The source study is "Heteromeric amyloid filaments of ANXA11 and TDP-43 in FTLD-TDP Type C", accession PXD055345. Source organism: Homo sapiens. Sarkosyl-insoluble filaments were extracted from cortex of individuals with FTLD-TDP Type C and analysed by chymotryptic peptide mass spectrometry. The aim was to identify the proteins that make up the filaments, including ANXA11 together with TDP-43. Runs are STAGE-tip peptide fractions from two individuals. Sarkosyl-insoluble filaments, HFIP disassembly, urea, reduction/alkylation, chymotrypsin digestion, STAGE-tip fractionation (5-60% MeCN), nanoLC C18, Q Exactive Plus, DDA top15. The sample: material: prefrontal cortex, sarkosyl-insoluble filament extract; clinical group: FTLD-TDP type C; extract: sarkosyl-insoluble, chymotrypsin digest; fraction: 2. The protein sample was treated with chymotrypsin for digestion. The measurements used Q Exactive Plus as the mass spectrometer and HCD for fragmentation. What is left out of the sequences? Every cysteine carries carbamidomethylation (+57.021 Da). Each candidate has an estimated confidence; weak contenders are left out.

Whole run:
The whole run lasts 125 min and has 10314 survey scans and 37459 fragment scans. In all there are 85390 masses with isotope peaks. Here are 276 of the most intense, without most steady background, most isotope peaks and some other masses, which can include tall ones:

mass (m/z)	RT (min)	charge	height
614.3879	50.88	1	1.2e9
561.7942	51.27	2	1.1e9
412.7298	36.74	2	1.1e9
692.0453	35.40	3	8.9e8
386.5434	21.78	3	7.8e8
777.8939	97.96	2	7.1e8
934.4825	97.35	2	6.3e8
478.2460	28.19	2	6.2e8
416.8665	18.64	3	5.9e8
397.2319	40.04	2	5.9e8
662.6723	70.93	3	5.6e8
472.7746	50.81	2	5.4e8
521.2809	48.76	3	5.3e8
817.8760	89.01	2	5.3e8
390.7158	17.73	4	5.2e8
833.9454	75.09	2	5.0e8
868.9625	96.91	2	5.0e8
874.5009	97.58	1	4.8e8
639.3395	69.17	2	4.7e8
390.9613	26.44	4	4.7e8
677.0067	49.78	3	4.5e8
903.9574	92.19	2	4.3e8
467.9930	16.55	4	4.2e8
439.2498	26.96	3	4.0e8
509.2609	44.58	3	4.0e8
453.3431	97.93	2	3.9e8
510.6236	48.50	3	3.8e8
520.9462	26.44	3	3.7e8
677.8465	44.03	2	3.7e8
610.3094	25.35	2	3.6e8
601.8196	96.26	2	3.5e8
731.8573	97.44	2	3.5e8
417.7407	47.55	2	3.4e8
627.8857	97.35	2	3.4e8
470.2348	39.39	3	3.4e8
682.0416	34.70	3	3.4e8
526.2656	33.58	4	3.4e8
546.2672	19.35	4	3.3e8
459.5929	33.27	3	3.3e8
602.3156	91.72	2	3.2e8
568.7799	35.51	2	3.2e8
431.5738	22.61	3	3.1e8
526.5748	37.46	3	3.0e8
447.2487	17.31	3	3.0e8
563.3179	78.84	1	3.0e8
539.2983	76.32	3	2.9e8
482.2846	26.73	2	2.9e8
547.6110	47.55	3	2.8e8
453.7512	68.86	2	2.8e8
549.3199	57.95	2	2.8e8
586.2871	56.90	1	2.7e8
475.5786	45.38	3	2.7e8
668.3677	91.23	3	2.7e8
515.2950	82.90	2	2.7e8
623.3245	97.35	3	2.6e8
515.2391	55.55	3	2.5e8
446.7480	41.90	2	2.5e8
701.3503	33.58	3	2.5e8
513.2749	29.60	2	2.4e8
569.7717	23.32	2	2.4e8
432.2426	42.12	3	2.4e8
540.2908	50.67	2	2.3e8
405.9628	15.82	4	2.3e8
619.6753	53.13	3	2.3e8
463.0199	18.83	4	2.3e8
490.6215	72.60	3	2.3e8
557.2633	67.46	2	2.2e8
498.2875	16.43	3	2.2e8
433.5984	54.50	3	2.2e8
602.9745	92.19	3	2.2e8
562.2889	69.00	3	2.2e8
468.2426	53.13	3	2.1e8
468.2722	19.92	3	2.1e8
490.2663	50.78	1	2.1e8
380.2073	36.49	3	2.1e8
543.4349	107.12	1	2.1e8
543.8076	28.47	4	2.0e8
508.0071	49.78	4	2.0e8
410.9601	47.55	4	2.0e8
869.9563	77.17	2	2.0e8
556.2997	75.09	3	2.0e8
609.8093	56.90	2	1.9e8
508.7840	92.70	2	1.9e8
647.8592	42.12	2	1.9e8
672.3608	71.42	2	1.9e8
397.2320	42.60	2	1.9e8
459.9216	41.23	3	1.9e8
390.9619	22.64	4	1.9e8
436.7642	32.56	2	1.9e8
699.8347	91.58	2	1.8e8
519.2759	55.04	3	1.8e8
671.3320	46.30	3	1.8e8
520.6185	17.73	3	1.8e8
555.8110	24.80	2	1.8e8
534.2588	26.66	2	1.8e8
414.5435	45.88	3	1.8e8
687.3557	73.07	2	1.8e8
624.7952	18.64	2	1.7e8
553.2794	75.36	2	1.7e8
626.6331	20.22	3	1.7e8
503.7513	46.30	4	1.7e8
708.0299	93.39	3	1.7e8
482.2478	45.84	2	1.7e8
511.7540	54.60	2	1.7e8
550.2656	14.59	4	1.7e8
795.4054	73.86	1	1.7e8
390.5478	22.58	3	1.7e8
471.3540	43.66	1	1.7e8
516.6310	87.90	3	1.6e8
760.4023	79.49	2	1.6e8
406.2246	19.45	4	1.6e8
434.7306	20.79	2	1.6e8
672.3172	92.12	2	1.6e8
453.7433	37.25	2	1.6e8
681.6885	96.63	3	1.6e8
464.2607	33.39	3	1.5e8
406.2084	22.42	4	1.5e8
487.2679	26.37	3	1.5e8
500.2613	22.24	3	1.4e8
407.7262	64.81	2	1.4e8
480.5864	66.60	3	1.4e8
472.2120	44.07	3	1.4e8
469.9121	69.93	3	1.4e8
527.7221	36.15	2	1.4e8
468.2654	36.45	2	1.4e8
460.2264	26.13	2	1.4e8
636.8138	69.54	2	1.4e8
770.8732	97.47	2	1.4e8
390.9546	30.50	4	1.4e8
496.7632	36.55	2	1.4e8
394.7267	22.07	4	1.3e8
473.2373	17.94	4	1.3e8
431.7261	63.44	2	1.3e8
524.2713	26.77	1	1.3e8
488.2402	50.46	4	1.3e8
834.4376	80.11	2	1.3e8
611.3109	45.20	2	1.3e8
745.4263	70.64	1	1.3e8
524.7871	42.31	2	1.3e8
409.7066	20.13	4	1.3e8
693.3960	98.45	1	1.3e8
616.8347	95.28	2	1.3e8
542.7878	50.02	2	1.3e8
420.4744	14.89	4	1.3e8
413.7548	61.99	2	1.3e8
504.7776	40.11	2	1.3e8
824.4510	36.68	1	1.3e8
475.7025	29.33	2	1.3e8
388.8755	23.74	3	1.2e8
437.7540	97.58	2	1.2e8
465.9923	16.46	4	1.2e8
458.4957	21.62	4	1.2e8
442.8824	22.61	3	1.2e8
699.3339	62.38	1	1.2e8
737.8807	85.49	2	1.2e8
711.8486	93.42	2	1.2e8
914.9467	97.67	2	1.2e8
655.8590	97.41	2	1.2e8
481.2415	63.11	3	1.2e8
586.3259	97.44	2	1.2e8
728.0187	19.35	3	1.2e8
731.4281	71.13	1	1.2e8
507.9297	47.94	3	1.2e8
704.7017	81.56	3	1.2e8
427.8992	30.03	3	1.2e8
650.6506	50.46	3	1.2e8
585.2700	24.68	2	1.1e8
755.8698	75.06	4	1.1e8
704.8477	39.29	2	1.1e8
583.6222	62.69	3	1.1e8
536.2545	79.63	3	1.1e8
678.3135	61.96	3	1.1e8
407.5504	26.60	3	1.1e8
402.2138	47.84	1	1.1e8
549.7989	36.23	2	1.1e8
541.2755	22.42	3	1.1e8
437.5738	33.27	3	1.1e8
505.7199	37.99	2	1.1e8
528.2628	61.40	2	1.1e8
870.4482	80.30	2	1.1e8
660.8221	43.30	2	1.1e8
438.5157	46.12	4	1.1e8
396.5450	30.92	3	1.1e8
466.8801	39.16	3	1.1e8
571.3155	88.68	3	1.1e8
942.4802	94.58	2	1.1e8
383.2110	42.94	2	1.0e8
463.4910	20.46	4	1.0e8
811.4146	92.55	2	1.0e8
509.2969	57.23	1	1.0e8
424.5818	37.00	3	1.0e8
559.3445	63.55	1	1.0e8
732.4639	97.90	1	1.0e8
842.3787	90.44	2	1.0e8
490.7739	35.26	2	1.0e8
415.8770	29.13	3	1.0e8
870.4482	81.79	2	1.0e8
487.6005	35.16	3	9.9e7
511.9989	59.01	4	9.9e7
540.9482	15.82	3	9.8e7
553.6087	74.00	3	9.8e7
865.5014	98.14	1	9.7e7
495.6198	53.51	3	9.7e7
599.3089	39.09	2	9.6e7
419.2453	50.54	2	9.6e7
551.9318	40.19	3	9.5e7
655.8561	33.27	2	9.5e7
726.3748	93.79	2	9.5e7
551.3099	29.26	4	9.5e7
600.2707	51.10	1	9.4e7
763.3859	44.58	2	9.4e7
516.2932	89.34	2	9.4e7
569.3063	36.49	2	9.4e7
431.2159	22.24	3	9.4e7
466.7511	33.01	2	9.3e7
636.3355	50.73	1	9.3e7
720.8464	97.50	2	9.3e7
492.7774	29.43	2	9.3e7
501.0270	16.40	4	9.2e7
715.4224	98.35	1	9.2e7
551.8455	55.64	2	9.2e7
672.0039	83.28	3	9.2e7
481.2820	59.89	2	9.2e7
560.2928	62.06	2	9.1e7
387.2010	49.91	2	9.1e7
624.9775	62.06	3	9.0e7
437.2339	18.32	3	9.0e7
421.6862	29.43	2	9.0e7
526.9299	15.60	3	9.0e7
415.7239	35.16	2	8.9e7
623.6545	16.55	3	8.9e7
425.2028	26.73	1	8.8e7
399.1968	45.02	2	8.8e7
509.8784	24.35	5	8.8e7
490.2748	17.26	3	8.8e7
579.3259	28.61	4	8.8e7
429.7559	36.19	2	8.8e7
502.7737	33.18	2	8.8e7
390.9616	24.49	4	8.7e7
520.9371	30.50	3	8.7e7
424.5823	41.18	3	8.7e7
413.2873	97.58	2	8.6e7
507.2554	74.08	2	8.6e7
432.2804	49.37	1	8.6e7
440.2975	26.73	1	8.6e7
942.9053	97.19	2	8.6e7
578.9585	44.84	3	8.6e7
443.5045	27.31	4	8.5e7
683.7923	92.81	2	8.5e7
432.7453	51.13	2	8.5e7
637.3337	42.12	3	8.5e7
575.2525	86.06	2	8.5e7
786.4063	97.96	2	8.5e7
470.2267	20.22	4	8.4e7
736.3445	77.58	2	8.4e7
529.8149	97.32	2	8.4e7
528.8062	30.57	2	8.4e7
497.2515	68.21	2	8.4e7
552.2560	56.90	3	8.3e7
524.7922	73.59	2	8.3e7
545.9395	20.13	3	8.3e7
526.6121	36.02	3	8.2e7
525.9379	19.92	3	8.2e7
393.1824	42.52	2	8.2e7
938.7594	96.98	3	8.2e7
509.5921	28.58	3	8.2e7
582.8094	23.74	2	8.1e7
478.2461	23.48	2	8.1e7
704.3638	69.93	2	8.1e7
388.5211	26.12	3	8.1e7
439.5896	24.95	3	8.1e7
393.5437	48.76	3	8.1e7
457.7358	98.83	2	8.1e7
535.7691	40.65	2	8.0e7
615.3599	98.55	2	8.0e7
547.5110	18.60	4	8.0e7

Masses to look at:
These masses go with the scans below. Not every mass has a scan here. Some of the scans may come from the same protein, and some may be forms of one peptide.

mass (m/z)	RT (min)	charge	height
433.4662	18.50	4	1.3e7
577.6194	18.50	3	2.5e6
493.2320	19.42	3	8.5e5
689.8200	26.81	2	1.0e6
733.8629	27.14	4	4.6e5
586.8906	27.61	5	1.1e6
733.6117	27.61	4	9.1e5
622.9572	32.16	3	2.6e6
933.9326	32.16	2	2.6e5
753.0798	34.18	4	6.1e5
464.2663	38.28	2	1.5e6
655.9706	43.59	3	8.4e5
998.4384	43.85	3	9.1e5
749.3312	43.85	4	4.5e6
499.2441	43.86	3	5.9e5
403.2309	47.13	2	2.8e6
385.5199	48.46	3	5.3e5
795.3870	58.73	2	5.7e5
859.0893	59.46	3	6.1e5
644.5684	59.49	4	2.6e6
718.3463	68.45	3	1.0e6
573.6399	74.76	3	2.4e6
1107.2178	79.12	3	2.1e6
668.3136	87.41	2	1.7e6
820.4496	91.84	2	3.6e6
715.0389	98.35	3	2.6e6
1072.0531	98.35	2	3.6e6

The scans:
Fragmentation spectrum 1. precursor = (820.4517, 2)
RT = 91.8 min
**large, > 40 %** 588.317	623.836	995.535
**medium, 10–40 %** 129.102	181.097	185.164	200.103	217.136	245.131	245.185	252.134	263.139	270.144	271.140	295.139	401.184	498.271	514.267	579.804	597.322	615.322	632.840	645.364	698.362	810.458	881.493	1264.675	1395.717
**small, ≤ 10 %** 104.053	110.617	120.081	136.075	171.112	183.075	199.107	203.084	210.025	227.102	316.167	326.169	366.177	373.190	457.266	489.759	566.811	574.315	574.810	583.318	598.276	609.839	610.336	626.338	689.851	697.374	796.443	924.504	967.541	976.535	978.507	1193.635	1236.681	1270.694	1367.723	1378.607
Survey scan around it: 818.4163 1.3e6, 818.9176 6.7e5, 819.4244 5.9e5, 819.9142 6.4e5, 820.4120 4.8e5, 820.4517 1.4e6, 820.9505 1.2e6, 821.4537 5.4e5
Best candidate: AQAVGRNIANPTAMLL, firm
Protein: Isocitrate dehydrogenase [NAD] subunit beta, mitochondrial (IDH3B, O43837)
Fragment annotation:
| m/z | ion |
|---|---|
| 245.185 | y2 |
| 645.364 | y6 |
| 1270.694 | y12 |
| 200.103 | b2 |
| 271.140 | b3 |
| 697.374 | b7 |
| 810.458 | b8 |
| 881.493 | b9 |
| 995.535 | b10 |
| 498.271 | b10++ |
| 1193.635 | b12 |
| 597.322 | b12++ |
| 1264.675 | b13 |
| 632.840 | b13++ |
| 1395.717 | b14 |
| 698.362 | b14++ |
| 183.075 | b2-NH3 |
| 978.507 | b10-NH3 |
| 489.759 | b10-NH3++ |
| 588.317 | b12-H2O++ |
| 623.836 | b13-H2O++ |
| 689.851 | b14-NH3++ |
| 967.541 | a10 |
| 1236.681 | a13 |
| 1367.723 | a14 |
| 171.112 | internal AV |
| 181.097 | internal PT-H2O |
| 199.107 | internal PT |
| 203.084 | internal AM |
| 217.136 | internal ML-CO |
| 245.131 | internal ML |
| 252.134 | internal PTA-H2O |
| 270.144 | internal PTA |
| 316.167 | internal AML |
| 401.184 | internal PTAM |
| 514.267 | internal PTAML |
| 104.053 | M immonium |

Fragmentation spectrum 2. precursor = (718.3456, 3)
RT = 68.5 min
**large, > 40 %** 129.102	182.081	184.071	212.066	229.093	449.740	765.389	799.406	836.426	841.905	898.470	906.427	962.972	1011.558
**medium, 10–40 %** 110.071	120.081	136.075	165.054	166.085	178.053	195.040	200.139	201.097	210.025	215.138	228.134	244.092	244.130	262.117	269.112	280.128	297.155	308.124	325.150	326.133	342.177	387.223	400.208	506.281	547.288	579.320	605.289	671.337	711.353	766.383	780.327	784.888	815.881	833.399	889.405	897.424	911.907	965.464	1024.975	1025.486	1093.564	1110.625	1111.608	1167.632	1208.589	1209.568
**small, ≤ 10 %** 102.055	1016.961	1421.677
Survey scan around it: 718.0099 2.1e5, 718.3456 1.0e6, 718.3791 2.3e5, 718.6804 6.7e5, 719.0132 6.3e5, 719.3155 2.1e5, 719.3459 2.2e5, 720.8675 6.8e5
Best candidate: NNLENFNVDKEAGERQIY, firm
Protein: Glycogen [starch] synthase, muscle (GYS1, P13807)
Fragment annotation:
| m/z | ion |
|---|---|
| 182.081 | y1 |
| 579.320 | y4 |
| 765.389 | y6 |
| 836.426 | y7 |
| 965.464 | y8 |
| 1093.564 | y9 |
| 547.288 | y9++ |
| 1208.589 | y10 |
| 711.353 | y12++ |
| 784.888 | y13++ |
| 841.905 | y14++ |
| 906.427 | y15++ |
| 962.972 | y16++ |
| 229.093 | b2 |
| 342.177 | b3 |
| 833.399 | y14-NH3++ |
| 897.424 | y15-H2O++ |
| 212.066 | b2-NH3 |
| 325.150 | b3-NH3 |
| 201.097 | a2 |
| 200.139 | internal NL-CO |
| 228.134 | internal NL |
| 244.092 | internal EN |
| 244.130 | internal DK |
| 262.117 | internal NF |
| 102.055 | E immonium |
| 120.081 | F immonium |
| 136.075 | Y immonium |

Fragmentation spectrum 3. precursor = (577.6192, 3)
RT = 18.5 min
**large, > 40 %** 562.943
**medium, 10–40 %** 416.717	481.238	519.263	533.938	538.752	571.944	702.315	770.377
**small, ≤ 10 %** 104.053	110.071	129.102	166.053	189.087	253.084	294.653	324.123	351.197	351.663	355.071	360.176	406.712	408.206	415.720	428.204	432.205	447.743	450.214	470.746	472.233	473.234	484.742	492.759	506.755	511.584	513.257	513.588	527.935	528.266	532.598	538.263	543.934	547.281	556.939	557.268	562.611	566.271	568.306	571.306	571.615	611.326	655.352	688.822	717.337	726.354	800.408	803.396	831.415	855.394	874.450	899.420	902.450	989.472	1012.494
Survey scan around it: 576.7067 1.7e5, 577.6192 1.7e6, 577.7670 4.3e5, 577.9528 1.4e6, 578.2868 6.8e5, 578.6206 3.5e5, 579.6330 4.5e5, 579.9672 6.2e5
Best candidate: TPRGKDDEIPCRRM, good
Protein: Disks large-associated protein 1 (DLGAP1, O14490)
Fragment annotation:
| m/z | ion |
|---|---|
| 360.176 | y5++ |
| 416.717 | y6++ |
| 481.238 | y7++ |
| 538.752 | y8++ |
| 688.822 | y11++ |
| 511.584 | y12+++ |
| 543.934 | y13+++ |
| 655.352 | b6 |
| 770.377 | b7 |
| 899.420 | b8 |
| 450.214 | b8++ |
| 506.755 | b9++ |
| 702.315 | y5-NH3 |
| 351.663 | y5-NH3++ |
| 408.206 | y6-NH3++ |
| 472.233 | y7-H2O++ |
| 571.615 | parent-H2O+++ |
| 571.944 | parent-NH3+++ |
| 104.053 | M immonium |

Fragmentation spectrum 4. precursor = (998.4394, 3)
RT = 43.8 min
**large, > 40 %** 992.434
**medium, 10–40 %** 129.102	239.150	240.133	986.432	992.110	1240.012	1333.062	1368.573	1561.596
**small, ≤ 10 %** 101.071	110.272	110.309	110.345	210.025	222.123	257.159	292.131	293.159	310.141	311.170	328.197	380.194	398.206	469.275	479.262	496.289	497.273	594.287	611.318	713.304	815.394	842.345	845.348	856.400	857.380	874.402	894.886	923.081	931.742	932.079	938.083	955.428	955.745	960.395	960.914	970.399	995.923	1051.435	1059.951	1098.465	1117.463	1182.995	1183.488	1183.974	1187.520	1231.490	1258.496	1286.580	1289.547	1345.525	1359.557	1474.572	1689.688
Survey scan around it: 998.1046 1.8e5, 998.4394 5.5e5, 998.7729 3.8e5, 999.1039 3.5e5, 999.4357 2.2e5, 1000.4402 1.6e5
Best candidate: QKASVNMDQAMVKSESCQQERSCQY isolated at M+1, firm
Protein: Disks large-associated protein 1 (DLGAP1, O14490)
Fragment annotation:
| m/z | ion |
|---|---|
| 310.141 | y2 |
| 713.304 | y5 |
| 842.345 | y6 |
| 970.399 | y7 |
| 1098.465 | y8 |
| 1258.496 | y9 |
| 1345.525 | y10 |
| 1474.572 | y11 |
| 1561.596 | y12 |
| 1689.688 | y13 |
| 845.348 | y13++ |
| 894.886 | y14++ |
| 960.395 | y15++ |
| 995.923 | y16++ |
| 1059.951 | y17++ |
| 1117.463 | y18++ |
| 1182.995 | y19++ |
| 1240.012 | y20++ |
| 1289.547 | y21++ |
| 1333.062 | y22++ |
| 1368.573 | y23++ |
| 257.159 | b2 |
| 328.197 | b3 |
| 380.194 | b7++ |
| 874.402 | b8 |
| 292.131 | y2-H2O |
| 1051.435 | y17-NH3++ |
| 1231.490 | y20-NH3++ |
| 1359.557 | y23-H2O++ |
| 239.150 | b2-H2O |
| 240.133 | b2-NH3 |
| 311.170 | b3-NH3 |
| 398.206 | b4-NH3 |
| 496.289 | b5-H2O |
| 497.273 | b5-NH3 |
| 611.318 | b6-NH3 |
| 856.400 | b8-H2O |
| 857.380 | b8-NH3 |
| 1187.520 | b11-NH3 |
| 1286.580 | b12-NH3 |
| 815.394 | b15-H2O++ |
| 101.071 | a1 |
| 992.110 | parent-H2O+++ |
| 992.434 | parent-NH3+++ |
| 1183.488 | y19++ 13C |

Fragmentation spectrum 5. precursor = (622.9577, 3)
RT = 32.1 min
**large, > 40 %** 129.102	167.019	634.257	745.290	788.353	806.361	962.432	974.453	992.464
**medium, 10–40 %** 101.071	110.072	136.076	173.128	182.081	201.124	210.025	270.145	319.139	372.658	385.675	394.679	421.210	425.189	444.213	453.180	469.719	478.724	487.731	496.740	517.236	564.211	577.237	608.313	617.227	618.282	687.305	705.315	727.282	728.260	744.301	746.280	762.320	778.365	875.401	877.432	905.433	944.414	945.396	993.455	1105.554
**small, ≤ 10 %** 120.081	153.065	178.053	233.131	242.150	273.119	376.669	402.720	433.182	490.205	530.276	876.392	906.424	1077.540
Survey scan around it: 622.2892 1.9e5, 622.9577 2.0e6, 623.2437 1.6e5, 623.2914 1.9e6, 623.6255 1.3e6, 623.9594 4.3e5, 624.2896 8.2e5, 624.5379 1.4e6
Best candidate: SRDASTSTVSIQGSGNHY, firm
Protein: Disks large-associated protein 1 (DLGAP1, O14490)
Fragment annotation:
| m/z | ion |
|---|---|
| 182.081 | y1 |
| 319.139 | y2 |
| 433.182 | y3 |
| 490.205 | y4 |
| 577.237 | y5 |
| 634.257 | y6 |
| 762.320 | y7 |
| 875.401 | y8 |
| 962.432 | y9 |
| 517.236 | b5 |
| 618.282 | b6 |
| 705.315 | b7 |
| 806.361 | b8 |
| 905.433 | b9 |
| 992.464 | b10 |
| 496.740 | b10++ |
| 1105.554 | b11 |
| 617.227 | y6-NH3 |
| 744.301 | y7-H2O |
| 745.290 | y7-NH3 |
| 372.658 | y7-H2O++ |
| 944.414 | y9-H2O |
| 945.396 | y9-NH3 |
| 687.305 | b7-H2O |
| 788.353 | b8-H2O |
| 394.679 | b8-H2O++ |
| 444.213 | b9-H2O++ |
| 974.453 | b10-H2O |
| 487.731 | b10-H2O++ |
| 778.365 | a8 |
| 877.432 | a9 |
| 173.128 | internal TV-CO |
| 201.124 | internal TV |
| 242.150 | internal IQ |
| 273.119 | internal QGS |
| 101.071 | Q immonium |
| 110.072 | H immonium |
| 136.076 | Y immonium |

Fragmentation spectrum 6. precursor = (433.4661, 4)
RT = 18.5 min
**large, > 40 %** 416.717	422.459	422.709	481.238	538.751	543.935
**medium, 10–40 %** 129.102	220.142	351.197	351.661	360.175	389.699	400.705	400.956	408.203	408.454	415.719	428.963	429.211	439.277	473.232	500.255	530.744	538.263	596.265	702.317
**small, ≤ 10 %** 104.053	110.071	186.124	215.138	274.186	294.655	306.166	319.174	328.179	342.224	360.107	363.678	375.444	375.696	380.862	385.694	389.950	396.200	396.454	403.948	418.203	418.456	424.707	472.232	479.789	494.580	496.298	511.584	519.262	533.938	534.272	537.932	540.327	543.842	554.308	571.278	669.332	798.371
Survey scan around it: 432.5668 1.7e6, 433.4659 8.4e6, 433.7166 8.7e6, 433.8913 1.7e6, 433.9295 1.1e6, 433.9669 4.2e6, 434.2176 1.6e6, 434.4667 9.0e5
Same neutral mass as scan 3, at another charge and at about the same time. The peaks in common include scan 3's y5++, y6++, y7++, y8++, y12+++ and y13+++.
Best candidate: TPRGKDDEIPCRRM, firm
Protein: Disks large-associated protein 1 (DLGAP1, O14490)
Fragment annotation:
| m/z | ion |
|---|---|
| 360.175 | y5++ |
| 416.717 | y6++ |
| 481.238 | y7++ |
| 538.751 | y8++ |
| 596.265 | y9++ |
| 511.584 | y12+++ |
| 543.935 | y13+++ |
| 540.327 | b5 |
| 328.179 | b6++ |
| 385.694 | b7++ |
| 702.317 | y5-NH3 |
| 351.661 | y5-NH3++ |
| 408.203 | y6-NH3++ |
| 472.232 | y7-H2O++ |
| 319.174 | b6-H2O++ |
| 428.963 | parent-H2O++++ |
| 429.211 | parent-NH3++++ |
| 186.124 | internal GK |
| 342.224 | internal RGK |
| 439.277 | internal PRGK |
| 554.308 | internal PRGKD |
| 669.332 | internal PRGKDD |
| 104.053 | M immonium |

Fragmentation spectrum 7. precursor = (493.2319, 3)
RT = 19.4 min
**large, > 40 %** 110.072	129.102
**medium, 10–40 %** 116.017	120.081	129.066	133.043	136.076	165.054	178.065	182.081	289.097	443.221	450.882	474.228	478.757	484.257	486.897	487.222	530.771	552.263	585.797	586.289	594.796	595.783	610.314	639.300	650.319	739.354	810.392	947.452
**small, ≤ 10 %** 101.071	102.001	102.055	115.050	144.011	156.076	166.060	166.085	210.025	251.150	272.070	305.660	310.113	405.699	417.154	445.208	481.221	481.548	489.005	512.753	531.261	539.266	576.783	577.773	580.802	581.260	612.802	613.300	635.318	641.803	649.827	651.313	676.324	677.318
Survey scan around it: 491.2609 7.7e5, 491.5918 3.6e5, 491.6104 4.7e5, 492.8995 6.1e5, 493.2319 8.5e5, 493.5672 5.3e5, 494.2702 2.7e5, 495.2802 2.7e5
Best candidate: CQQIHAECKRF isolated at M+1, firm
Protein: ATP-dependent RNA helicase DDX42 (DDX42, Q86XP3)
Fragment annotation:
| m/z | ion |
|---|---|
| 166.085 | y1 |
| 610.314 | y4 |
| 305.660 | y4++ |
| 739.354 | y5 |
| 810.392 | y6 |
| 405.699 | y6++ |
| 947.452 | y7 |
| 474.228 | y7++ |
| 530.771 | y8++ |
| 594.796 | y9++ |
| 289.097 | b2 |
| 417.154 | b3 |
| 585.797 | y9-H2O++ |
| 586.289 | y9-NH3++ |
| 649.827 | y10-H2O++ |
| 650.319 | y10-NH3++ |
| 272.070 | b2-NH3 |
| 133.043 | a1 |
| 486.897 | parent-H2O+++ |
| 487.222 | parent-NH3+++ |
| 251.150 | internal IH |
| 101.071 | Q immonium |
| 102.055 | E immonium |
| 110.072 | H immonium |
| 120.081 | F immonium |

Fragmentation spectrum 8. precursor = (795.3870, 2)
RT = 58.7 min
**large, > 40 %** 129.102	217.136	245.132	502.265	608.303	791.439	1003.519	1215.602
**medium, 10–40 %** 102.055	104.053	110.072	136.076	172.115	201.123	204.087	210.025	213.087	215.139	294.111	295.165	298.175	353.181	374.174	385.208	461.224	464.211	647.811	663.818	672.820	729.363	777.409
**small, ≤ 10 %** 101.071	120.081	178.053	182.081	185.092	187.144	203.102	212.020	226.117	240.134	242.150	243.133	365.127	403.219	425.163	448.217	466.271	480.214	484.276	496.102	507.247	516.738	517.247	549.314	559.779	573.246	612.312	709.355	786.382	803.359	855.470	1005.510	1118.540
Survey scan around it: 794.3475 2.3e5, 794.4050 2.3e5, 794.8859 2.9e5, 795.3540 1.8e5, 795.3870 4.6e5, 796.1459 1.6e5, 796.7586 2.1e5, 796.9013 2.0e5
Best candidate: MLEPDPDKRPDIY isolated at M+1, firm
Protein: AP2-associated protein kinase 1 (AAK1, Q2M2I8)
Fragment annotation:
| m/z | ion |
|---|---|
| 182.081 | y1 |
| 295.165 | y2 |
| 507.247 | y4 |
| 791.439 | y6 |
| 1003.519 | y8 |
| 502.265 | y8++ |
| 1118.540 | y9 |
| 559.779 | y9++ |
| 1215.602 | y10 |
| 608.303 | y10++ |
| 672.820 | y11++ |
| 729.363 | y12++ |
| 245.132 | b2 |
| 374.174 | b3 |
| 647.811 | b11++ |
| 663.818 | y11-H2O++ |
| 217.136 | a2 |
| 786.382 | parent-NH3++ |
| 185.092 | internal PD-CO |
| 213.087 | internal PD |
| 215.139 | internal LE-CO |
| 243.133 | internal LE |
| 425.163 | internal PDPD |
| 102.055 | E immonium |
| 104.053 | M immonium |
| 136.076 | Y immonium |

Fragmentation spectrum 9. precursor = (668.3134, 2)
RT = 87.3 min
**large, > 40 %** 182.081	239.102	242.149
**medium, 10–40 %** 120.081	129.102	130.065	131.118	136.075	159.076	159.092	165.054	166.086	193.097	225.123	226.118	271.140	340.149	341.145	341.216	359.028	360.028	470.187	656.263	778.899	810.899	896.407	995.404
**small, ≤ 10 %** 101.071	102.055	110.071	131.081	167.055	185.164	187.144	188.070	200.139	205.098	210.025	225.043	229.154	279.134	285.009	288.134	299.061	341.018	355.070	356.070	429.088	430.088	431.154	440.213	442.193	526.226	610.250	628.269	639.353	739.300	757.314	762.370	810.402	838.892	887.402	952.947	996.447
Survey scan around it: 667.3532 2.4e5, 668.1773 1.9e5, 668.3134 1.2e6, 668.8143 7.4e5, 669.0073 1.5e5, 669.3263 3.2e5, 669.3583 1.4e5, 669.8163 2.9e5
Best candidate: LQVPQDEWTGY, firm
Protein: Disks large-associated protein 1 (DLGAP1, O14490)
Fragment annotation:
| m/z | ion |
|---|---|
| 182.081 | y1 |
| 239.102 | y2 |
| 340.149 | y3 |
| 526.226 | y4 |
| 995.404 | y8 |
| 242.149 | b2 |
| 341.216 | b3 |
| 810.402 | b7 |
| 225.123 | b2-NH3 |
| 341.145 | internal PQD |
| 431.154 | internal DEW |
| 440.213 | internal VPQD |
| 470.187 | internal PQDE |
| 656.263 | internal PQDEW |
| 757.314 | internal PQDEWT |
| 101.071 | Q immonium |
| 102.055 | E immonium |
| 136.075 | Y immonium |
| 159.092 | W immonium |

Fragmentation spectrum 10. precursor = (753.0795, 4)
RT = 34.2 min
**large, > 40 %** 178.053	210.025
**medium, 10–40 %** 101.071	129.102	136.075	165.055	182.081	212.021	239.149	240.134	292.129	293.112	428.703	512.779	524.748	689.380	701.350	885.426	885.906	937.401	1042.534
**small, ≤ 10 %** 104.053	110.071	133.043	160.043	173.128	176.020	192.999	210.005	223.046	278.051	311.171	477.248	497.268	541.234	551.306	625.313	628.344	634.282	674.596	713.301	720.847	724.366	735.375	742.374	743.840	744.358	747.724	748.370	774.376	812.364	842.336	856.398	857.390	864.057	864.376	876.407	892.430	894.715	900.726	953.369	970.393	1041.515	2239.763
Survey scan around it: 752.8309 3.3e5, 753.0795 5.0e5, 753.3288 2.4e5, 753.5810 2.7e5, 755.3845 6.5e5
Best candidate: QKASVNMDQAM[+15.9949]VKSESCQQERSCQY isolated at M+1, good
Protein: Disks large-associated protein 1 (DLGAP1, O14490)
Fragment annotation:
| m/z | ion |
|---|---|
| 182.081 | y1 |
| 713.301 | y5 |
| 842.336 | y6 |
| 970.393 | y7 |
| 628.344 | b6 |
| 724.366 | b13++ |
| 292.129 | y2-H2O |
| 293.112 | y2-NH3 |
| 953.369 | y7-NH3 |
| 239.149 | b2-H2O |
| 240.134 | b2-NH3 |
| 311.171 | b3-NH3 |
| 497.268 | b5-NH3 |
| 856.398 | b8-H2O |
| 857.390 | b8-NH3 |
| 428.703 | b8-H2O++ |
| 101.071 | a1 |
| 104.053 | M immonium |
| 133.043 | C(cam) immonium |
| 136.075 | Y immonium |

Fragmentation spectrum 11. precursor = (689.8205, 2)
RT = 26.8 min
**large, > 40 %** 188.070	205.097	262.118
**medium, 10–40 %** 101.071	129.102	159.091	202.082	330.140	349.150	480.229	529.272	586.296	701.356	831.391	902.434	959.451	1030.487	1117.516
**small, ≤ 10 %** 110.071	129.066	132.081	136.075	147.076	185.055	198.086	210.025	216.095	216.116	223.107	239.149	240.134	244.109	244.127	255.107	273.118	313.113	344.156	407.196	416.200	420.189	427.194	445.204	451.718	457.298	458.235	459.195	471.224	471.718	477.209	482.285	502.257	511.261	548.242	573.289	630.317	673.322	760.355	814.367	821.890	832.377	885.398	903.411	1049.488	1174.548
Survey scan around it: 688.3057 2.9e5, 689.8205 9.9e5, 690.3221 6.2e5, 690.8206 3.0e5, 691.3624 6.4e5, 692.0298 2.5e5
Best candidate: SNQKAGSSAAGASGW, firm
Protein: ATP-dependent RNA helicase DDX42 (DDX42, Q86XP3)
Fragment annotation:
| m/z | ion |
|---|---|
| 205.097 | y1 |
| 262.118 | y2 |
| 349.150 | y3 |
| 420.189 | y4 |
| 477.209 | y5 |
| 548.242 | y6 |
| 1049.488 | y12 |
| 202.082 | b2 |
| 330.140 | b3 |
| 458.235 | b4 |
| 529.272 | b5 |
| 586.296 | b6 |
| 673.322 | b7 |
| 760.355 | b8 |
| 831.391 | b9 |
| 416.200 | b9++ |
| 902.434 | b10 |
| 451.718 | b10++ |
| 959.451 | b11 |
| 480.229 | b11++ |
| 1030.487 | b12 |
| 1117.516 | b13 |
| 1174.548 | b14 |
| 244.109 | y2-H2O |
| 459.195 | y5-H2O |
| 185.055 | b2-NH3 |
| 313.113 | b3-NH3 |
| 511.261 | b5-H2O |
| 814.367 | b9-NH3 |
| 407.196 | b9-H2O++ |
| 885.398 | b10-NH3 |
| 471.224 | b11-H2O++ |
| 471.718 | b11-NH3++ |
| 129.066 | internal AG |
| 273.118 | internal GASG |
| 101.071 | Q immonium |
| 159.091 | W immonium |

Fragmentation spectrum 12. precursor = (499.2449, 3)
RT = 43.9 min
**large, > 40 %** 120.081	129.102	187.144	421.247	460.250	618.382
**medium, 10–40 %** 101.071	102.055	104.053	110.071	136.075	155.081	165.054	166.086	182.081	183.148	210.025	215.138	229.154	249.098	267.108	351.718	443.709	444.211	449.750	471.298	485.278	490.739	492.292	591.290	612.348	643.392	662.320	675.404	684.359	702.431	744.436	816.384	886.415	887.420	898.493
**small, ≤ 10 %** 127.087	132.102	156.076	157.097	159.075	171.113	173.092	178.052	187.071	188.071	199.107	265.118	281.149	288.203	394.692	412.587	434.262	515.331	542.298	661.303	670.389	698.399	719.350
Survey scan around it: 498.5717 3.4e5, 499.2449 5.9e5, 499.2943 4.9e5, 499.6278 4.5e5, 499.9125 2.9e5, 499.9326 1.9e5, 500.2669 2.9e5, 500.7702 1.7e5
Best candidate: EAYKPSTGAMGDRL, good
Protein: ATP-dependent RNA helicase DDX42 (DDX42, Q86XP3)
Fragment annotation:
| m/z | ion |
|---|---|
| 132.102 | y1 |
| 288.203 | y2 |
| 460.250 | y4 |
| 591.290 | y5 |
| 719.350 | y7 |
| 816.384 | b8-H2O |
| 887.420 | b9-H2O |
| 444.211 | b9-H2O++ |
| 102.055 | a1 |
| 173.092 | a2 |
| 104.053 | M immonium |
| 136.075 | Y immonium |

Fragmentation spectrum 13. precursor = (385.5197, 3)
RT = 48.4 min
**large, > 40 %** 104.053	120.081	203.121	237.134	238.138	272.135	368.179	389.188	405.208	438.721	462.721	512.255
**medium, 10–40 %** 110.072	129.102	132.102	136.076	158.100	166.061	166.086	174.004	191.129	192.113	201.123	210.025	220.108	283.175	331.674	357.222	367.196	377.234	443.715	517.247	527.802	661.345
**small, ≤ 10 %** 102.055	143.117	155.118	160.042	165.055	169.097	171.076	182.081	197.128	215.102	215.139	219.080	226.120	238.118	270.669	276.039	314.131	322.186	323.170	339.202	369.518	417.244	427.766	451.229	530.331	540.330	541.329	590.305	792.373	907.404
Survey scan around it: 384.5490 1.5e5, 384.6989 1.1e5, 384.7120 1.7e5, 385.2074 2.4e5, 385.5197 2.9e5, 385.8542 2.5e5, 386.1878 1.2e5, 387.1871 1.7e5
Best candidate: MVDMARERF, firm
Protein: Uncharacterized aarF domain-containing protein kinase 5 (ADCK5, Q3MIX3)
Fragment annotation:
| m/z | ion |
|---|---|
| 166.086 | y1 |
| 322.186 | y2 |
| 451.229 | y3 |
| 226.120 | y3++ |
| 405.208 | y6++ |
| 462.721 | y7++ |
| 512.255 | y8++ |
| 590.305 | y4-NH3 |
| 661.345 | y5-NH3 |
| 792.373 | y6-NH3 |
| 907.404 | y7-NH3 |
| 203.121 | a2 |
| 102.055 | E immonium |
| 104.053 | M immonium |
| 120.081 | F immonium |

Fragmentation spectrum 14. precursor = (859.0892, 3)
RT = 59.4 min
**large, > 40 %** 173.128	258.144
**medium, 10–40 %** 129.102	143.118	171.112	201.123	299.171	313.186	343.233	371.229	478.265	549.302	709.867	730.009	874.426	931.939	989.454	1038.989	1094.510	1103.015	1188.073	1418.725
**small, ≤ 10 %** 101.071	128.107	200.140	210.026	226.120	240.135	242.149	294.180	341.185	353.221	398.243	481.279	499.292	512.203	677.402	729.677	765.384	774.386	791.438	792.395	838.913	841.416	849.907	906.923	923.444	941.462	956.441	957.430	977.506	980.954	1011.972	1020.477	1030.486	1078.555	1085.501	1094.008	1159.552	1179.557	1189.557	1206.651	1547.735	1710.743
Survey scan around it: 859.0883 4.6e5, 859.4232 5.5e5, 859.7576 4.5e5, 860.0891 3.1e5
Best candidate: SIGIQVDDAEEPDKTGENKAPSKF, firm
Protein: Disks large-associated protein 1 (DLGAP1, O14490)
Fragment annotation:
| m/z | ion |
|---|---|
| 294.180 | y2 |
| 478.265 | y4 |
| 549.302 | y5 |
| 677.402 | y6 |
| 791.438 | y7 |
| 977.506 | y9 |
| 1078.555 | y10 |
| 1206.651 | y11 |
| 1418.725 | y13 |
| 709.867 | y13++ |
| 774.386 | y14++ |
| 838.913 | y15++ |
| 874.426 | y16++ |
| 931.939 | y17++ |
| 989.454 | y18++ |
| 1038.989 | y19++ |
| 1103.015 | y20++ |
| 1159.552 | y21++ |
| 1188.073 | y22++ |
| 201.123 | b2 |
| 258.144 | b3 |
| 371.229 | b4 |
| 499.292 | b5 |
| 765.384 | y14-H2O++ |
| 980.954 | y18-NH3++ |
| 1030.486 | y19-NH3++ |
| 1094.008 | y20-H2O++ |
| 1094.510 | y20-NH3++ |
| 1179.557 | y22-NH3++ |
| 240.135 | b3-H2O |
| 353.221 | b4-H2O |
| 481.279 | b5-H2O |
| 173.128 | a2 |
| 343.233 | a4 |
| 143.118 | internal IG-CO |
| 171.112 | internal IG |
| 200.140 | internal KA |
| 242.149 | internal IQ |
| 299.171 | internal GIQ |
| 313.186 | internal PSK |
| 101.071 | Q immonium |

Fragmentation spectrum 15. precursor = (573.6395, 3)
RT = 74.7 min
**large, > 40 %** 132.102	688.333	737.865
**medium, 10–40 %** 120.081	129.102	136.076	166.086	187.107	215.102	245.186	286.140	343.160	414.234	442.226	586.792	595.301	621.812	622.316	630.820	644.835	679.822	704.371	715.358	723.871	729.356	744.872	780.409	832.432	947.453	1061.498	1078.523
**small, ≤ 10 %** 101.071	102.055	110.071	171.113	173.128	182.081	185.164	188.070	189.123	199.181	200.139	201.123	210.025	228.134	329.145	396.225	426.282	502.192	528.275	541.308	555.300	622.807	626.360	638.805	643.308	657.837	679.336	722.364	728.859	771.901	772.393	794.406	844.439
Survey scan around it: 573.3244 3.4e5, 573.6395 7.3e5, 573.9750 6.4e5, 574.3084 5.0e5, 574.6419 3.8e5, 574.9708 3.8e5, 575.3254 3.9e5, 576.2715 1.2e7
Best candidate: VGLRDYQDNKADVIL, firm
Protein: Eukaryotic translation initiation factor 1A, Y-chromosomal (EIF1AY, O14602) (or a close relative)
Fragment annotation:
| m/z | ion |
|---|---|
| 132.102 | y1 |
| 245.186 | y2 |
| 426.282 | b4 |
| 541.308 | b5 |
| 704.371 | b6 |
| 832.432 | b7 |
| 947.453 | b8 |
| 1061.498 | b9 |
| 595.301 | b10++ |
| 630.820 | b11++ |
| 688.333 | b12++ |
| 737.865 | b13++ |
| 794.406 | b14++ |
| 638.805 | y11-NH3++ |
| 586.792 | b10-NH3++ |
| 621.812 | b11-H2O++ |
| 679.822 | b12-NH3++ |
| 728.859 | b13-H2O++ |
| 729.356 | b13-NH3++ |
| 129.102 | a2 |
| 171.113 | internal GL |
| 187.107 | internal DV-CO |
| 200.139 | internal KA |
| 215.102 | internal DV |
| 286.140 | internal ADV |
| 414.234 | internal KADV |
| 101.071 | Q immonium |
| 136.076 | Y immonium |
| 622.316 | b11-H2O++ 13C |

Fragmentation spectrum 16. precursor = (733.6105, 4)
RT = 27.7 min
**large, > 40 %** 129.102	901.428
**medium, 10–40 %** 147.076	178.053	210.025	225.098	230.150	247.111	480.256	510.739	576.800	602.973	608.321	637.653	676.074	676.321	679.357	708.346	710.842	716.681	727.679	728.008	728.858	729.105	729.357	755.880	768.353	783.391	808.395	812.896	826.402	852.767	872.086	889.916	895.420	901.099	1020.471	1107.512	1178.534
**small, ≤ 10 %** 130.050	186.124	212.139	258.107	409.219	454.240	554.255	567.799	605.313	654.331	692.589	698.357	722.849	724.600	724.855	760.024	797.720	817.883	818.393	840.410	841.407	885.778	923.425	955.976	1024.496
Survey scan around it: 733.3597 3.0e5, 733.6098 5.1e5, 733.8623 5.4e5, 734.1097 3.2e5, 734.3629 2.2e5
Best candidate: TKSHSLEGPSKGSVN[+0.9840]GGKASPDEAQAARY isolated at M+1, good
Protein: Disks large-associated protein 1 (DLGAP1, O14490)
Fragment annotation:
| m/z | ion |
|---|---|
| 409.219 | y3 |
| 480.256 | y4 |
| 608.321 | y5 |
| 679.357 | y6 |
| 808.395 | y7 |
| 923.425 | y8 |
| 1020.471 | y9 |
| 510.739 | y9++ |
| 1107.512 | y10 |
| 554.255 | y10++ |
| 1178.534 | y11 |
| 710.842 | y14++ |
| 768.353 | y15++ |
| 817.883 | y16++ |
| 889.916 | y18++ |
| 716.681 | y22+++ |
| 826.402 | y25+++ |
| 872.086 | y26+++ |
| 901.099 | y27+++ |
| 676.074 | y27++++ |
| 230.150 | b2 |
| 454.240 | b4 |
| 783.391 | b7 |
| 840.410 | b8 |
| 1024.496 | b10 |
| 576.800 | b11++ |
| 605.313 | b12++ |
| 698.357 | b14++ |
| 755.880 | b15++ |
| 812.896 | b17++ |
| 955.976 | b20++ |
| 637.653 | b20+++ |
| 708.346 | b22+++ |
| 841.407 | b26+++ |
| 212.139 | b2-H2O |
| 567.799 | b11-H2O++ |
| 728.858 | parent-H2O++++ |
| 729.105 | parent-NH3++++ |
| 186.124 | internal KG |
| 225.098 | internal SH |
| 676.321 | y27++++ 13C |
| 729.357 | parent-NH3++++ 13C |
| 901.428 | y27+++ 13C |

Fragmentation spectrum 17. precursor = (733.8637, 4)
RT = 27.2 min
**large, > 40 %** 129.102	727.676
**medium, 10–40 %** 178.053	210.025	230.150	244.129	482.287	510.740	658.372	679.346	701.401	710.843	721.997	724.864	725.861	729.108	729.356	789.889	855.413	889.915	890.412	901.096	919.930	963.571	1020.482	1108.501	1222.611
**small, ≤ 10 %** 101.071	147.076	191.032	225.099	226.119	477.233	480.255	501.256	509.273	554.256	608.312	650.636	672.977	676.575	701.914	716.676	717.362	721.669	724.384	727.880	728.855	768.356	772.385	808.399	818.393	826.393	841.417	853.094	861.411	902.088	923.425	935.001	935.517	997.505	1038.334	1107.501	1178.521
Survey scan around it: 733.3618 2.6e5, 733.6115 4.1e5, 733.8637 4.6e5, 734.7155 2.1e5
Best candidate: TKSHSLEGPSKGSVN[+0.9840]GGKASPDEAQAARY isolated at M+2, good
Protein: Disks large-associated protein 1 (DLGAP1, O14490)
Fragment annotation:
| m/z | ion |
|---|---|
| 480.255 | y4 |
| 608.312 | y5 |
| 679.346 | y6 |
| 808.399 | y7 |
| 923.425 | y8 |
| 1020.482 | y9 |
| 510.740 | y9++ |
| 1107.501 | y10 |
| 554.256 | y10++ |
| 1178.521 | y11 |
| 710.843 | y14++ |
| 768.356 | y15++ |
| 861.411 | y17++ |
| 889.915 | y18++ |
| 716.676 | y22+++ |
| 826.393 | y25+++ |
| 901.096 | y27+++ |
| 230.150 | b2 |
| 841.417 | b26+++ |
| 728.855 | parent-H2O++++ |
| 729.108 | parent-NH3++++ |
| 226.119 | internal GSV-H2O |
| 244.129 | internal GSV |
| 101.071 | Q immonium |
| 729.356 | parent-NH3++++ 13C |
| 890.412 | y18++ 13C |
| 1108.501 | y10 13C |

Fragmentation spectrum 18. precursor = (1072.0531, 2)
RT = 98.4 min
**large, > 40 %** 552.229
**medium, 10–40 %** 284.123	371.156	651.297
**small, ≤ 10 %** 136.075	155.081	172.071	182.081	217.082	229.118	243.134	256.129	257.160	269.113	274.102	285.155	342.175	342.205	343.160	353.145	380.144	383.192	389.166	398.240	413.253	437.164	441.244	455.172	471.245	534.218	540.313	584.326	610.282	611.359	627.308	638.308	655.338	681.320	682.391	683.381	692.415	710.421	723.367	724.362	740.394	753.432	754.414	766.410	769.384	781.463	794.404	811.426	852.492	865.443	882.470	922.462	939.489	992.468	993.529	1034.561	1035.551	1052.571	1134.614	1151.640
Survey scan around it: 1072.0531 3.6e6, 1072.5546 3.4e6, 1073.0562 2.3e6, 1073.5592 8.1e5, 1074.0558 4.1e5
Best candidate: GNIIDNLAAGLVGGAGVVPGESY, firm
Protein: Isocitrate dehydrogenase [NAD] subunit beta, mitochondrial (IDH3B, O43837)
Fragment annotation:
| m/z | ion |
|---|---|
| 182.081 | y1 |
| 269.113 | y2 |
| 455.172 | y4 |
| 552.229 | y5 |
| 651.297 | y6 |
| 992.468 | y11 |
| 172.071 | b2 |
| 285.155 | b3 |
| 398.240 | b4 |
| 627.308 | b6 |
| 740.394 | b7 |
| 811.426 | b8 |
| 882.470 | b9 |
| 939.489 | b10 |
| 1052.571 | b11 |
| 1151.640 | b12 |
| 380.144 | y3-H2O |
| 437.164 | y4-H2O |
| 534.218 | y5-H2O |
| 610.282 | b6-NH3 |
| 723.367 | b7-NH3 |
| 794.404 | b8-NH3 |
| 865.443 | b9-NH3 |
| 922.462 | b10-NH3 |
| 1034.561 | b11-H2O |
| 1035.551 | b11-NH3 |
| 1134.614 | b12-NH3 |
| 257.160 | a3 |
| 155.081 | internal PG |
| 217.082 | internal ES |
| 229.118 | internal ID |
| 274.102 | internal GES |
| 284.123 | internal PGE |
| 343.160 | internal IDN |
| 371.156 | internal PGES |
| 383.192 | internal VPGE |
| 136.075 | Y immonium |

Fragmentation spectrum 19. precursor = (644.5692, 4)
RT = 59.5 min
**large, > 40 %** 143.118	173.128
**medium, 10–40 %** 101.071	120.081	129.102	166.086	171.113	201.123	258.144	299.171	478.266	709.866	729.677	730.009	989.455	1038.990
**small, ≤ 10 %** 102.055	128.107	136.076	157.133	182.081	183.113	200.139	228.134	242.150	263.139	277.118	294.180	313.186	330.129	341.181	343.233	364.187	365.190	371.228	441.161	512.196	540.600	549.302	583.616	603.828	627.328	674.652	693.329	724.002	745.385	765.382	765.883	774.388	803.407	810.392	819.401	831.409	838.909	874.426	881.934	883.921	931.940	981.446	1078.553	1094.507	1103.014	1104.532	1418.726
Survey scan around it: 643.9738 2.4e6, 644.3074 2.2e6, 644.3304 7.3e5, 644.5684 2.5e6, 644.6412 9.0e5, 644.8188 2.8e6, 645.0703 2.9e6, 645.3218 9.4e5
The same neutral mass as scan 14, in a different charge state and at about the same time. Shared peaks include scan 14's y13++, y14++, y15++, y16++, y17++, y18++, y19++ and y20++.
Best candidate: SIGIQVDDAEEPDKTGENKAPSKF, firm
Protein: Disks large-associated protein 1 (DLGAP1, O14490)
Fragment annotation:
| m/z | ion |
|---|---|
| 166.086 | y1 |
| 294.180 | y2 |
| 478.266 | y4 |
| 549.302 | y5 |
| 1078.553 | y10 |
| 603.828 | y11++ |
| 1418.726 | y13 |
| 709.866 | y13++ |
| 774.388 | y14++ |
| 838.909 | y15++ |
| 874.426 | y16++ |
| 931.940 | y17++ |
| 989.455 | y18++ |
| 1038.990 | y19++ |
| 1103.014 | y20++ |
| 201.123 | b2 |
| 258.144 | b3 |
| 371.228 | b4 |
| 364.187 | y3-NH3 |
| 765.382 | y14-H2O++ |
| 1094.507 | y20-NH3++ |
| 183.113 | b2-H2O |
| 810.392 | b8-H2O |
| 173.128 | a2 |
| 343.233 | a4 |
| 143.118 | internal IG-CO |
| 171.113 | internal IG |
| 200.139 | internal KA |
| 228.134 | internal QV |
| 242.150 | internal IQ |
| 299.171 | internal GIQ |
| 313.186 | internal PSK |
| 330.129 | internal VDD |
| 341.181 | internal PDK |
| 101.071 | Q immonium |
| 102.055 | E immonium |
| 120.081 | F immonium |
| 765.883 | y14-H2O++ 13C |

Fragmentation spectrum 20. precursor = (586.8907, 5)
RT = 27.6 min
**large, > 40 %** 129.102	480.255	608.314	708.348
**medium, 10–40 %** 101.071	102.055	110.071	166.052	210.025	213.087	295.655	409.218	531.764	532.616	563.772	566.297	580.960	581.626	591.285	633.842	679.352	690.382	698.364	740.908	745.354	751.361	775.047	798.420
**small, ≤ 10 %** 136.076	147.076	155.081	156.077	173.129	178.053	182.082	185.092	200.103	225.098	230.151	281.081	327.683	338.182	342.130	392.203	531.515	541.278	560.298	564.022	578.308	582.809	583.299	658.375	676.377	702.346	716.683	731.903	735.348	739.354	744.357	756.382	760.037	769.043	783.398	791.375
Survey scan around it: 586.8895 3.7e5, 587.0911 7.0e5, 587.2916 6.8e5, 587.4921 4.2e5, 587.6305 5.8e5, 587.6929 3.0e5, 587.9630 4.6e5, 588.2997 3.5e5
Best candidate: TKSHSLEGPSKGSVN[+0.9840]GGKASPDEAQAARY, fair
Protein: Disks large-associated protein 1 (DLGAP1, O14490), if the peptide is right
Fragment annotation:
| m/z | ion |
|---|---|
| 182.082 | y1 |
| 338.182 | y2 |
| 409.218 | y3 |
| 480.255 | y4 |
| 608.314 | y5 |
| 679.352 | y6 |
| 716.683 | y22+++ |
| 230.151 | b2 |
| 541.278 | b5 |
| 327.683 | b6++ |
| 783.398 | b7 |
| 392.203 | b7++ |
| 698.364 | b14++ |
| 708.348 | b22+++ |
| 751.361 | b23+++ |
| 775.047 | b24+++ |
| 591.285 | y5-NH3 |
| 791.375 | y7-NH3 |
| 155.081 | internal GP |
| 185.092 | internal PS |
| 200.103 | internal AQ |
| 213.087 | internal PD |
| 225.098 | internal SH |
| 342.130 | internal PDE |
| 101.071 | Q immonium |
| 102.055 | E immonium |
| 110.071 | H immonium |
| 136.076 | Y immonium |

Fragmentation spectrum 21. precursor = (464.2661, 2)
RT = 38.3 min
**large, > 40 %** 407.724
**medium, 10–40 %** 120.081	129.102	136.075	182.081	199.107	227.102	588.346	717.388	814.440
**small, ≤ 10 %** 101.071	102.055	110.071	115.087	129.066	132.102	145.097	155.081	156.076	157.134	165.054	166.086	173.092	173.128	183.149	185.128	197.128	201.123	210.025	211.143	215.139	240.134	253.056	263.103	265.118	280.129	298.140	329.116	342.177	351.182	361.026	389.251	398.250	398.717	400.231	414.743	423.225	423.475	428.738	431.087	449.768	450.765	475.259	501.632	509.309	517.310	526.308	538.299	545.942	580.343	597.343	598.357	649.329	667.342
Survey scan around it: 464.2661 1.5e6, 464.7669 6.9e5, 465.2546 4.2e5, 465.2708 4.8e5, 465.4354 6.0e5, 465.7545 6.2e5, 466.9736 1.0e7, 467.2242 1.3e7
Best candidate: IPEAQTRL, firm
Protein: Disks large-associated protein 1 (DLGAP1, O14490) (or a close relative)
Fragment annotation:
| m/z | ion |
|---|---|
| 132.102 | y1 |
| 389.251 | y3 |
| 517.310 | y4 |
| 588.346 | y5 |
| 717.388 | y6 |
| 814.440 | y7 |
| 407.724 | y7++ |
| 211.143 | b2 |
| 398.717 | b7++ |
| 183.149 | a2 |
| 199.107 | internal PE-CO |
| 227.102 | internal PE |
| 280.129 | internal PEA-H2O |
| 298.140 | internal PEA |
| 101.071 | Q immonium |
| 102.055 | E immonium |

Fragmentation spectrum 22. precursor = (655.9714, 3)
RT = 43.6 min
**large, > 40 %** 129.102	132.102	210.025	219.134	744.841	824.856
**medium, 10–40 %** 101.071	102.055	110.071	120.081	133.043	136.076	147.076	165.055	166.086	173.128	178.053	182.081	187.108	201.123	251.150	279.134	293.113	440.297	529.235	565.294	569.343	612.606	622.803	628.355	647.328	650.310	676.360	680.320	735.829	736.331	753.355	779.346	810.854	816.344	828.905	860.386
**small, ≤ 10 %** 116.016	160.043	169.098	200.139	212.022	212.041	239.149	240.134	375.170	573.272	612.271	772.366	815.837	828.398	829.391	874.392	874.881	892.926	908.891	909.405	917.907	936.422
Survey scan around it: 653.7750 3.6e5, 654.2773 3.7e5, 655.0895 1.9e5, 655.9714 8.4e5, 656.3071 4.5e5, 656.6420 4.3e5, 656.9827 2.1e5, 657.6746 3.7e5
Best candidate: VRAIEKGCSQDDECVSL, firm
Protein: Disks large-associated protein 1 (DLGAP1, O14490)
Fragment annotation:
| m/z | ion |
|---|---|
| 132.102 | y1 |
| 219.134 | y2 |
| 440.297 | b4 |
| 569.343 | b5 |
| 565.294 | b10++ |
| 622.803 | b11++ |
| 680.320 | b12++ |
| 744.841 | b13++ |
| 824.856 | b14++ |
| 874.392 | b15++ |
| 917.907 | b16++ |
| 201.123 | y2-H2O |
| 239.149 | b2-NH3 |
| 120.081 | b2-NH3++ |
| 735.829 | b13-H2O++ |
| 736.331 | b13-NH3++ |
| 816.344 | b14-NH3++ |
| 101.071 | Q immonium |
| 102.055 | E immonium |
| 133.043 | C(cam) immonium |

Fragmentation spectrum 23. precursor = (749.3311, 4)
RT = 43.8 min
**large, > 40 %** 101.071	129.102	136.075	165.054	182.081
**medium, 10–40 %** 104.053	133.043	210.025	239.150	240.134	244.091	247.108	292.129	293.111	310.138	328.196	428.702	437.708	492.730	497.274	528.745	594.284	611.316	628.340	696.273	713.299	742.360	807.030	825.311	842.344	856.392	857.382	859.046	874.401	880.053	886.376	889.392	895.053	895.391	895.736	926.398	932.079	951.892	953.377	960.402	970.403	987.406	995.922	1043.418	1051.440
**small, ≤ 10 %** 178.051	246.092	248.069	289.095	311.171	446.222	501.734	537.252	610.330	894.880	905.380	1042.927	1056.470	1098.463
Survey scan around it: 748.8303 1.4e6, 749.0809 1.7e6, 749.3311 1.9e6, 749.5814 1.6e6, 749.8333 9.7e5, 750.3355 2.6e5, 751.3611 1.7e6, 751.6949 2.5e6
Best candidate: QKASVNMDQAMVKSESCQQERSCQY isolated at M+2, firm
Protein: Disks large-associated protein 1 (DLGAP1, O14490)
Fragment annotation:
| m/z | ion |
|---|---|
| 182.081 | y1 |
| 310.138 | y2 |
| 713.299 | y5 |
| 842.344 | y6 |
| 970.403 | y7 |
| 1098.463 | y8 |
| 894.880 | y14++ |
| 960.402 | y15++ |
| 995.922 | y16++ |
| 328.196 | b3 |
| 628.340 | b6 |
| 874.401 | b8 |
| 437.708 | b8++ |
| 501.734 | b9++ |
| 537.252 | b10++ |
| 895.053 | b23+++ |
| 292.129 | y2-H2O |
| 293.111 | y2-NH3 |
| 696.273 | y5-NH3 |
| 825.311 | y6-NH3 |
| 953.377 | y7-NH3 |
| 886.376 | y14-NH3++ |
| 951.892 | y15-NH3++ |
| 987.406 | y16-NH3++ |
| 1051.440 | y17-NH3++ |
| 239.150 | b2-H2O |
| 240.134 | b2-NH3 |
| 311.171 | b3-NH3 |
| 497.274 | b5-NH3 |
| 610.330 | b6-H2O |
| 611.316 | b6-NH3 |
| 742.360 | b7-NH3 |
| 856.392 | b8-H2O |
| 857.382 | b8-NH3 |
| 428.702 | b8-H2O++ |
| 492.730 | b9-H2O++ |
| 1056.470 | b10-NH3 |
| 528.745 | b10-NH3++ |
| 101.071 | a1 |
| 244.091 | internal DQ |
| 246.092 | internal NM |
| 248.069 | internal SC |
| 289.095 | internal CQ |
| 104.053 | M immonium |
| 133.043 | C(cam) immonium |
| 136.075 | Y immonium |
| 895.391 | b23+++ 13C |

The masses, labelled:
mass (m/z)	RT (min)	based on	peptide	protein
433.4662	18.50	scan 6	TPRGKDDEIPCRRM	DLGAP1
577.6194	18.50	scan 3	TPRGKDDEIPCRRM	DLGAP1
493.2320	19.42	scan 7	CQQIHAECKRF isolated at M+1	DDX42
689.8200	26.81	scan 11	SNQKAGSSAAGASGW	DDX42
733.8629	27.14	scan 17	TKSHSLEGPSKGSVN[+0.9840]GGKASPDEAQAARY isolated at M+2	DLGAP1
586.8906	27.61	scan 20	TKSHSLEGPSKGSVN[+0.9840]GGKASPDEAQAARY (uncertain)	DLGAP1, if the peptide is right
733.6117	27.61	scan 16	TKSHSLEGPSKGSVN[+0.9840]GGKASPDEAQAARY isolated at M+1	DLGAP1
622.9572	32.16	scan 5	SRDASTSTVSIQGSGNHY	DLGAP1
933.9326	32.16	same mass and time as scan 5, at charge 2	SRDASTSTVSIQGSGNHY	DLGAP1
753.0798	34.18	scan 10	QKASVNMDQAM[+15.9949]VKSESCQQERSCQY isolated at M+1	DLGAP1
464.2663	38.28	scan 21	IPEAQTRL	DLGAP1 (or a close relative)
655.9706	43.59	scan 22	VRAIEKGCSQDDECVSL	DLGAP1
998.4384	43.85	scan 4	QKASVNMDQAMVKSESCQQERSCQY isolated at M+1	DLGAP1
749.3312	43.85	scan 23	QKASVNMDQAMVKSESCQQERSCQY isolated at M+2	DLGAP1
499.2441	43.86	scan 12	EAYKPSTGAMGDRL	DDX42
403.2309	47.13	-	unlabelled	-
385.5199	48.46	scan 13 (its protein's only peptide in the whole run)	MVDMARERF	ADCK5 (rests on one peptide)
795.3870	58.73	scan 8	MLEPDPDKRPDIY isolated at M+1	AAK1
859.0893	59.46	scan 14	SIGIQVDDAEEPDKTGENKAPSKF	DLGAP1
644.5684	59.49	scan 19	SIGIQVDDAEEPDKTGENKAPSKF	DLGAP1
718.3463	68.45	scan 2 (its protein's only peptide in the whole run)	NNLENFNVDKEAGERQIY	GYS1 (rests on one peptide)
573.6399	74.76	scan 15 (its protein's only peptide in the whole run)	VGLRDYQDNKADVIL	EIF1AY (or a close relative) (rests on one peptide)
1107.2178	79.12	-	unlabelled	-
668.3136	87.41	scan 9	LQVPQDEWTGY	DLGAP1
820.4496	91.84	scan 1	AQAVGRNIANPTAMLL	IDH3B
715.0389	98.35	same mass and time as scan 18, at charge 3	GNIIDNLAAGLVGGAGVVPGESY	IDH3B
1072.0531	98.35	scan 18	GNIIDNLAAGLVGGAGVVPGESY	IDH3B

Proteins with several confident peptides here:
- Scans 1 and 18: 2 peptides of Isocitrate dehydrogenase [NAD] subunit beta, mitochondrial (IDH3B, O43837). These scans cover residues 274-296 and 312-327 of its 385 residues.
- Scans 3, 4, 5, 6, 9, 10, 14, 16, 17, 19, 21, 22 and 23: 8 peptides of Disks large-associated protein 1 (DLGAP1, O14490). These scans cover residues 150-178, 293-342, 495-511, 651-674, 731-748 and 970-977 of its 977 residues. 1 of the peptides could also come from a close relative. Scan 20 may belong here too.
- Scans 7, 11 and 12: 3 peptides of ATP-dependent RNA helicase DDX42 (DDX42, Q86XP3). These scans cover residues 339-349, 683-696 and 717-731 of its 938 residues.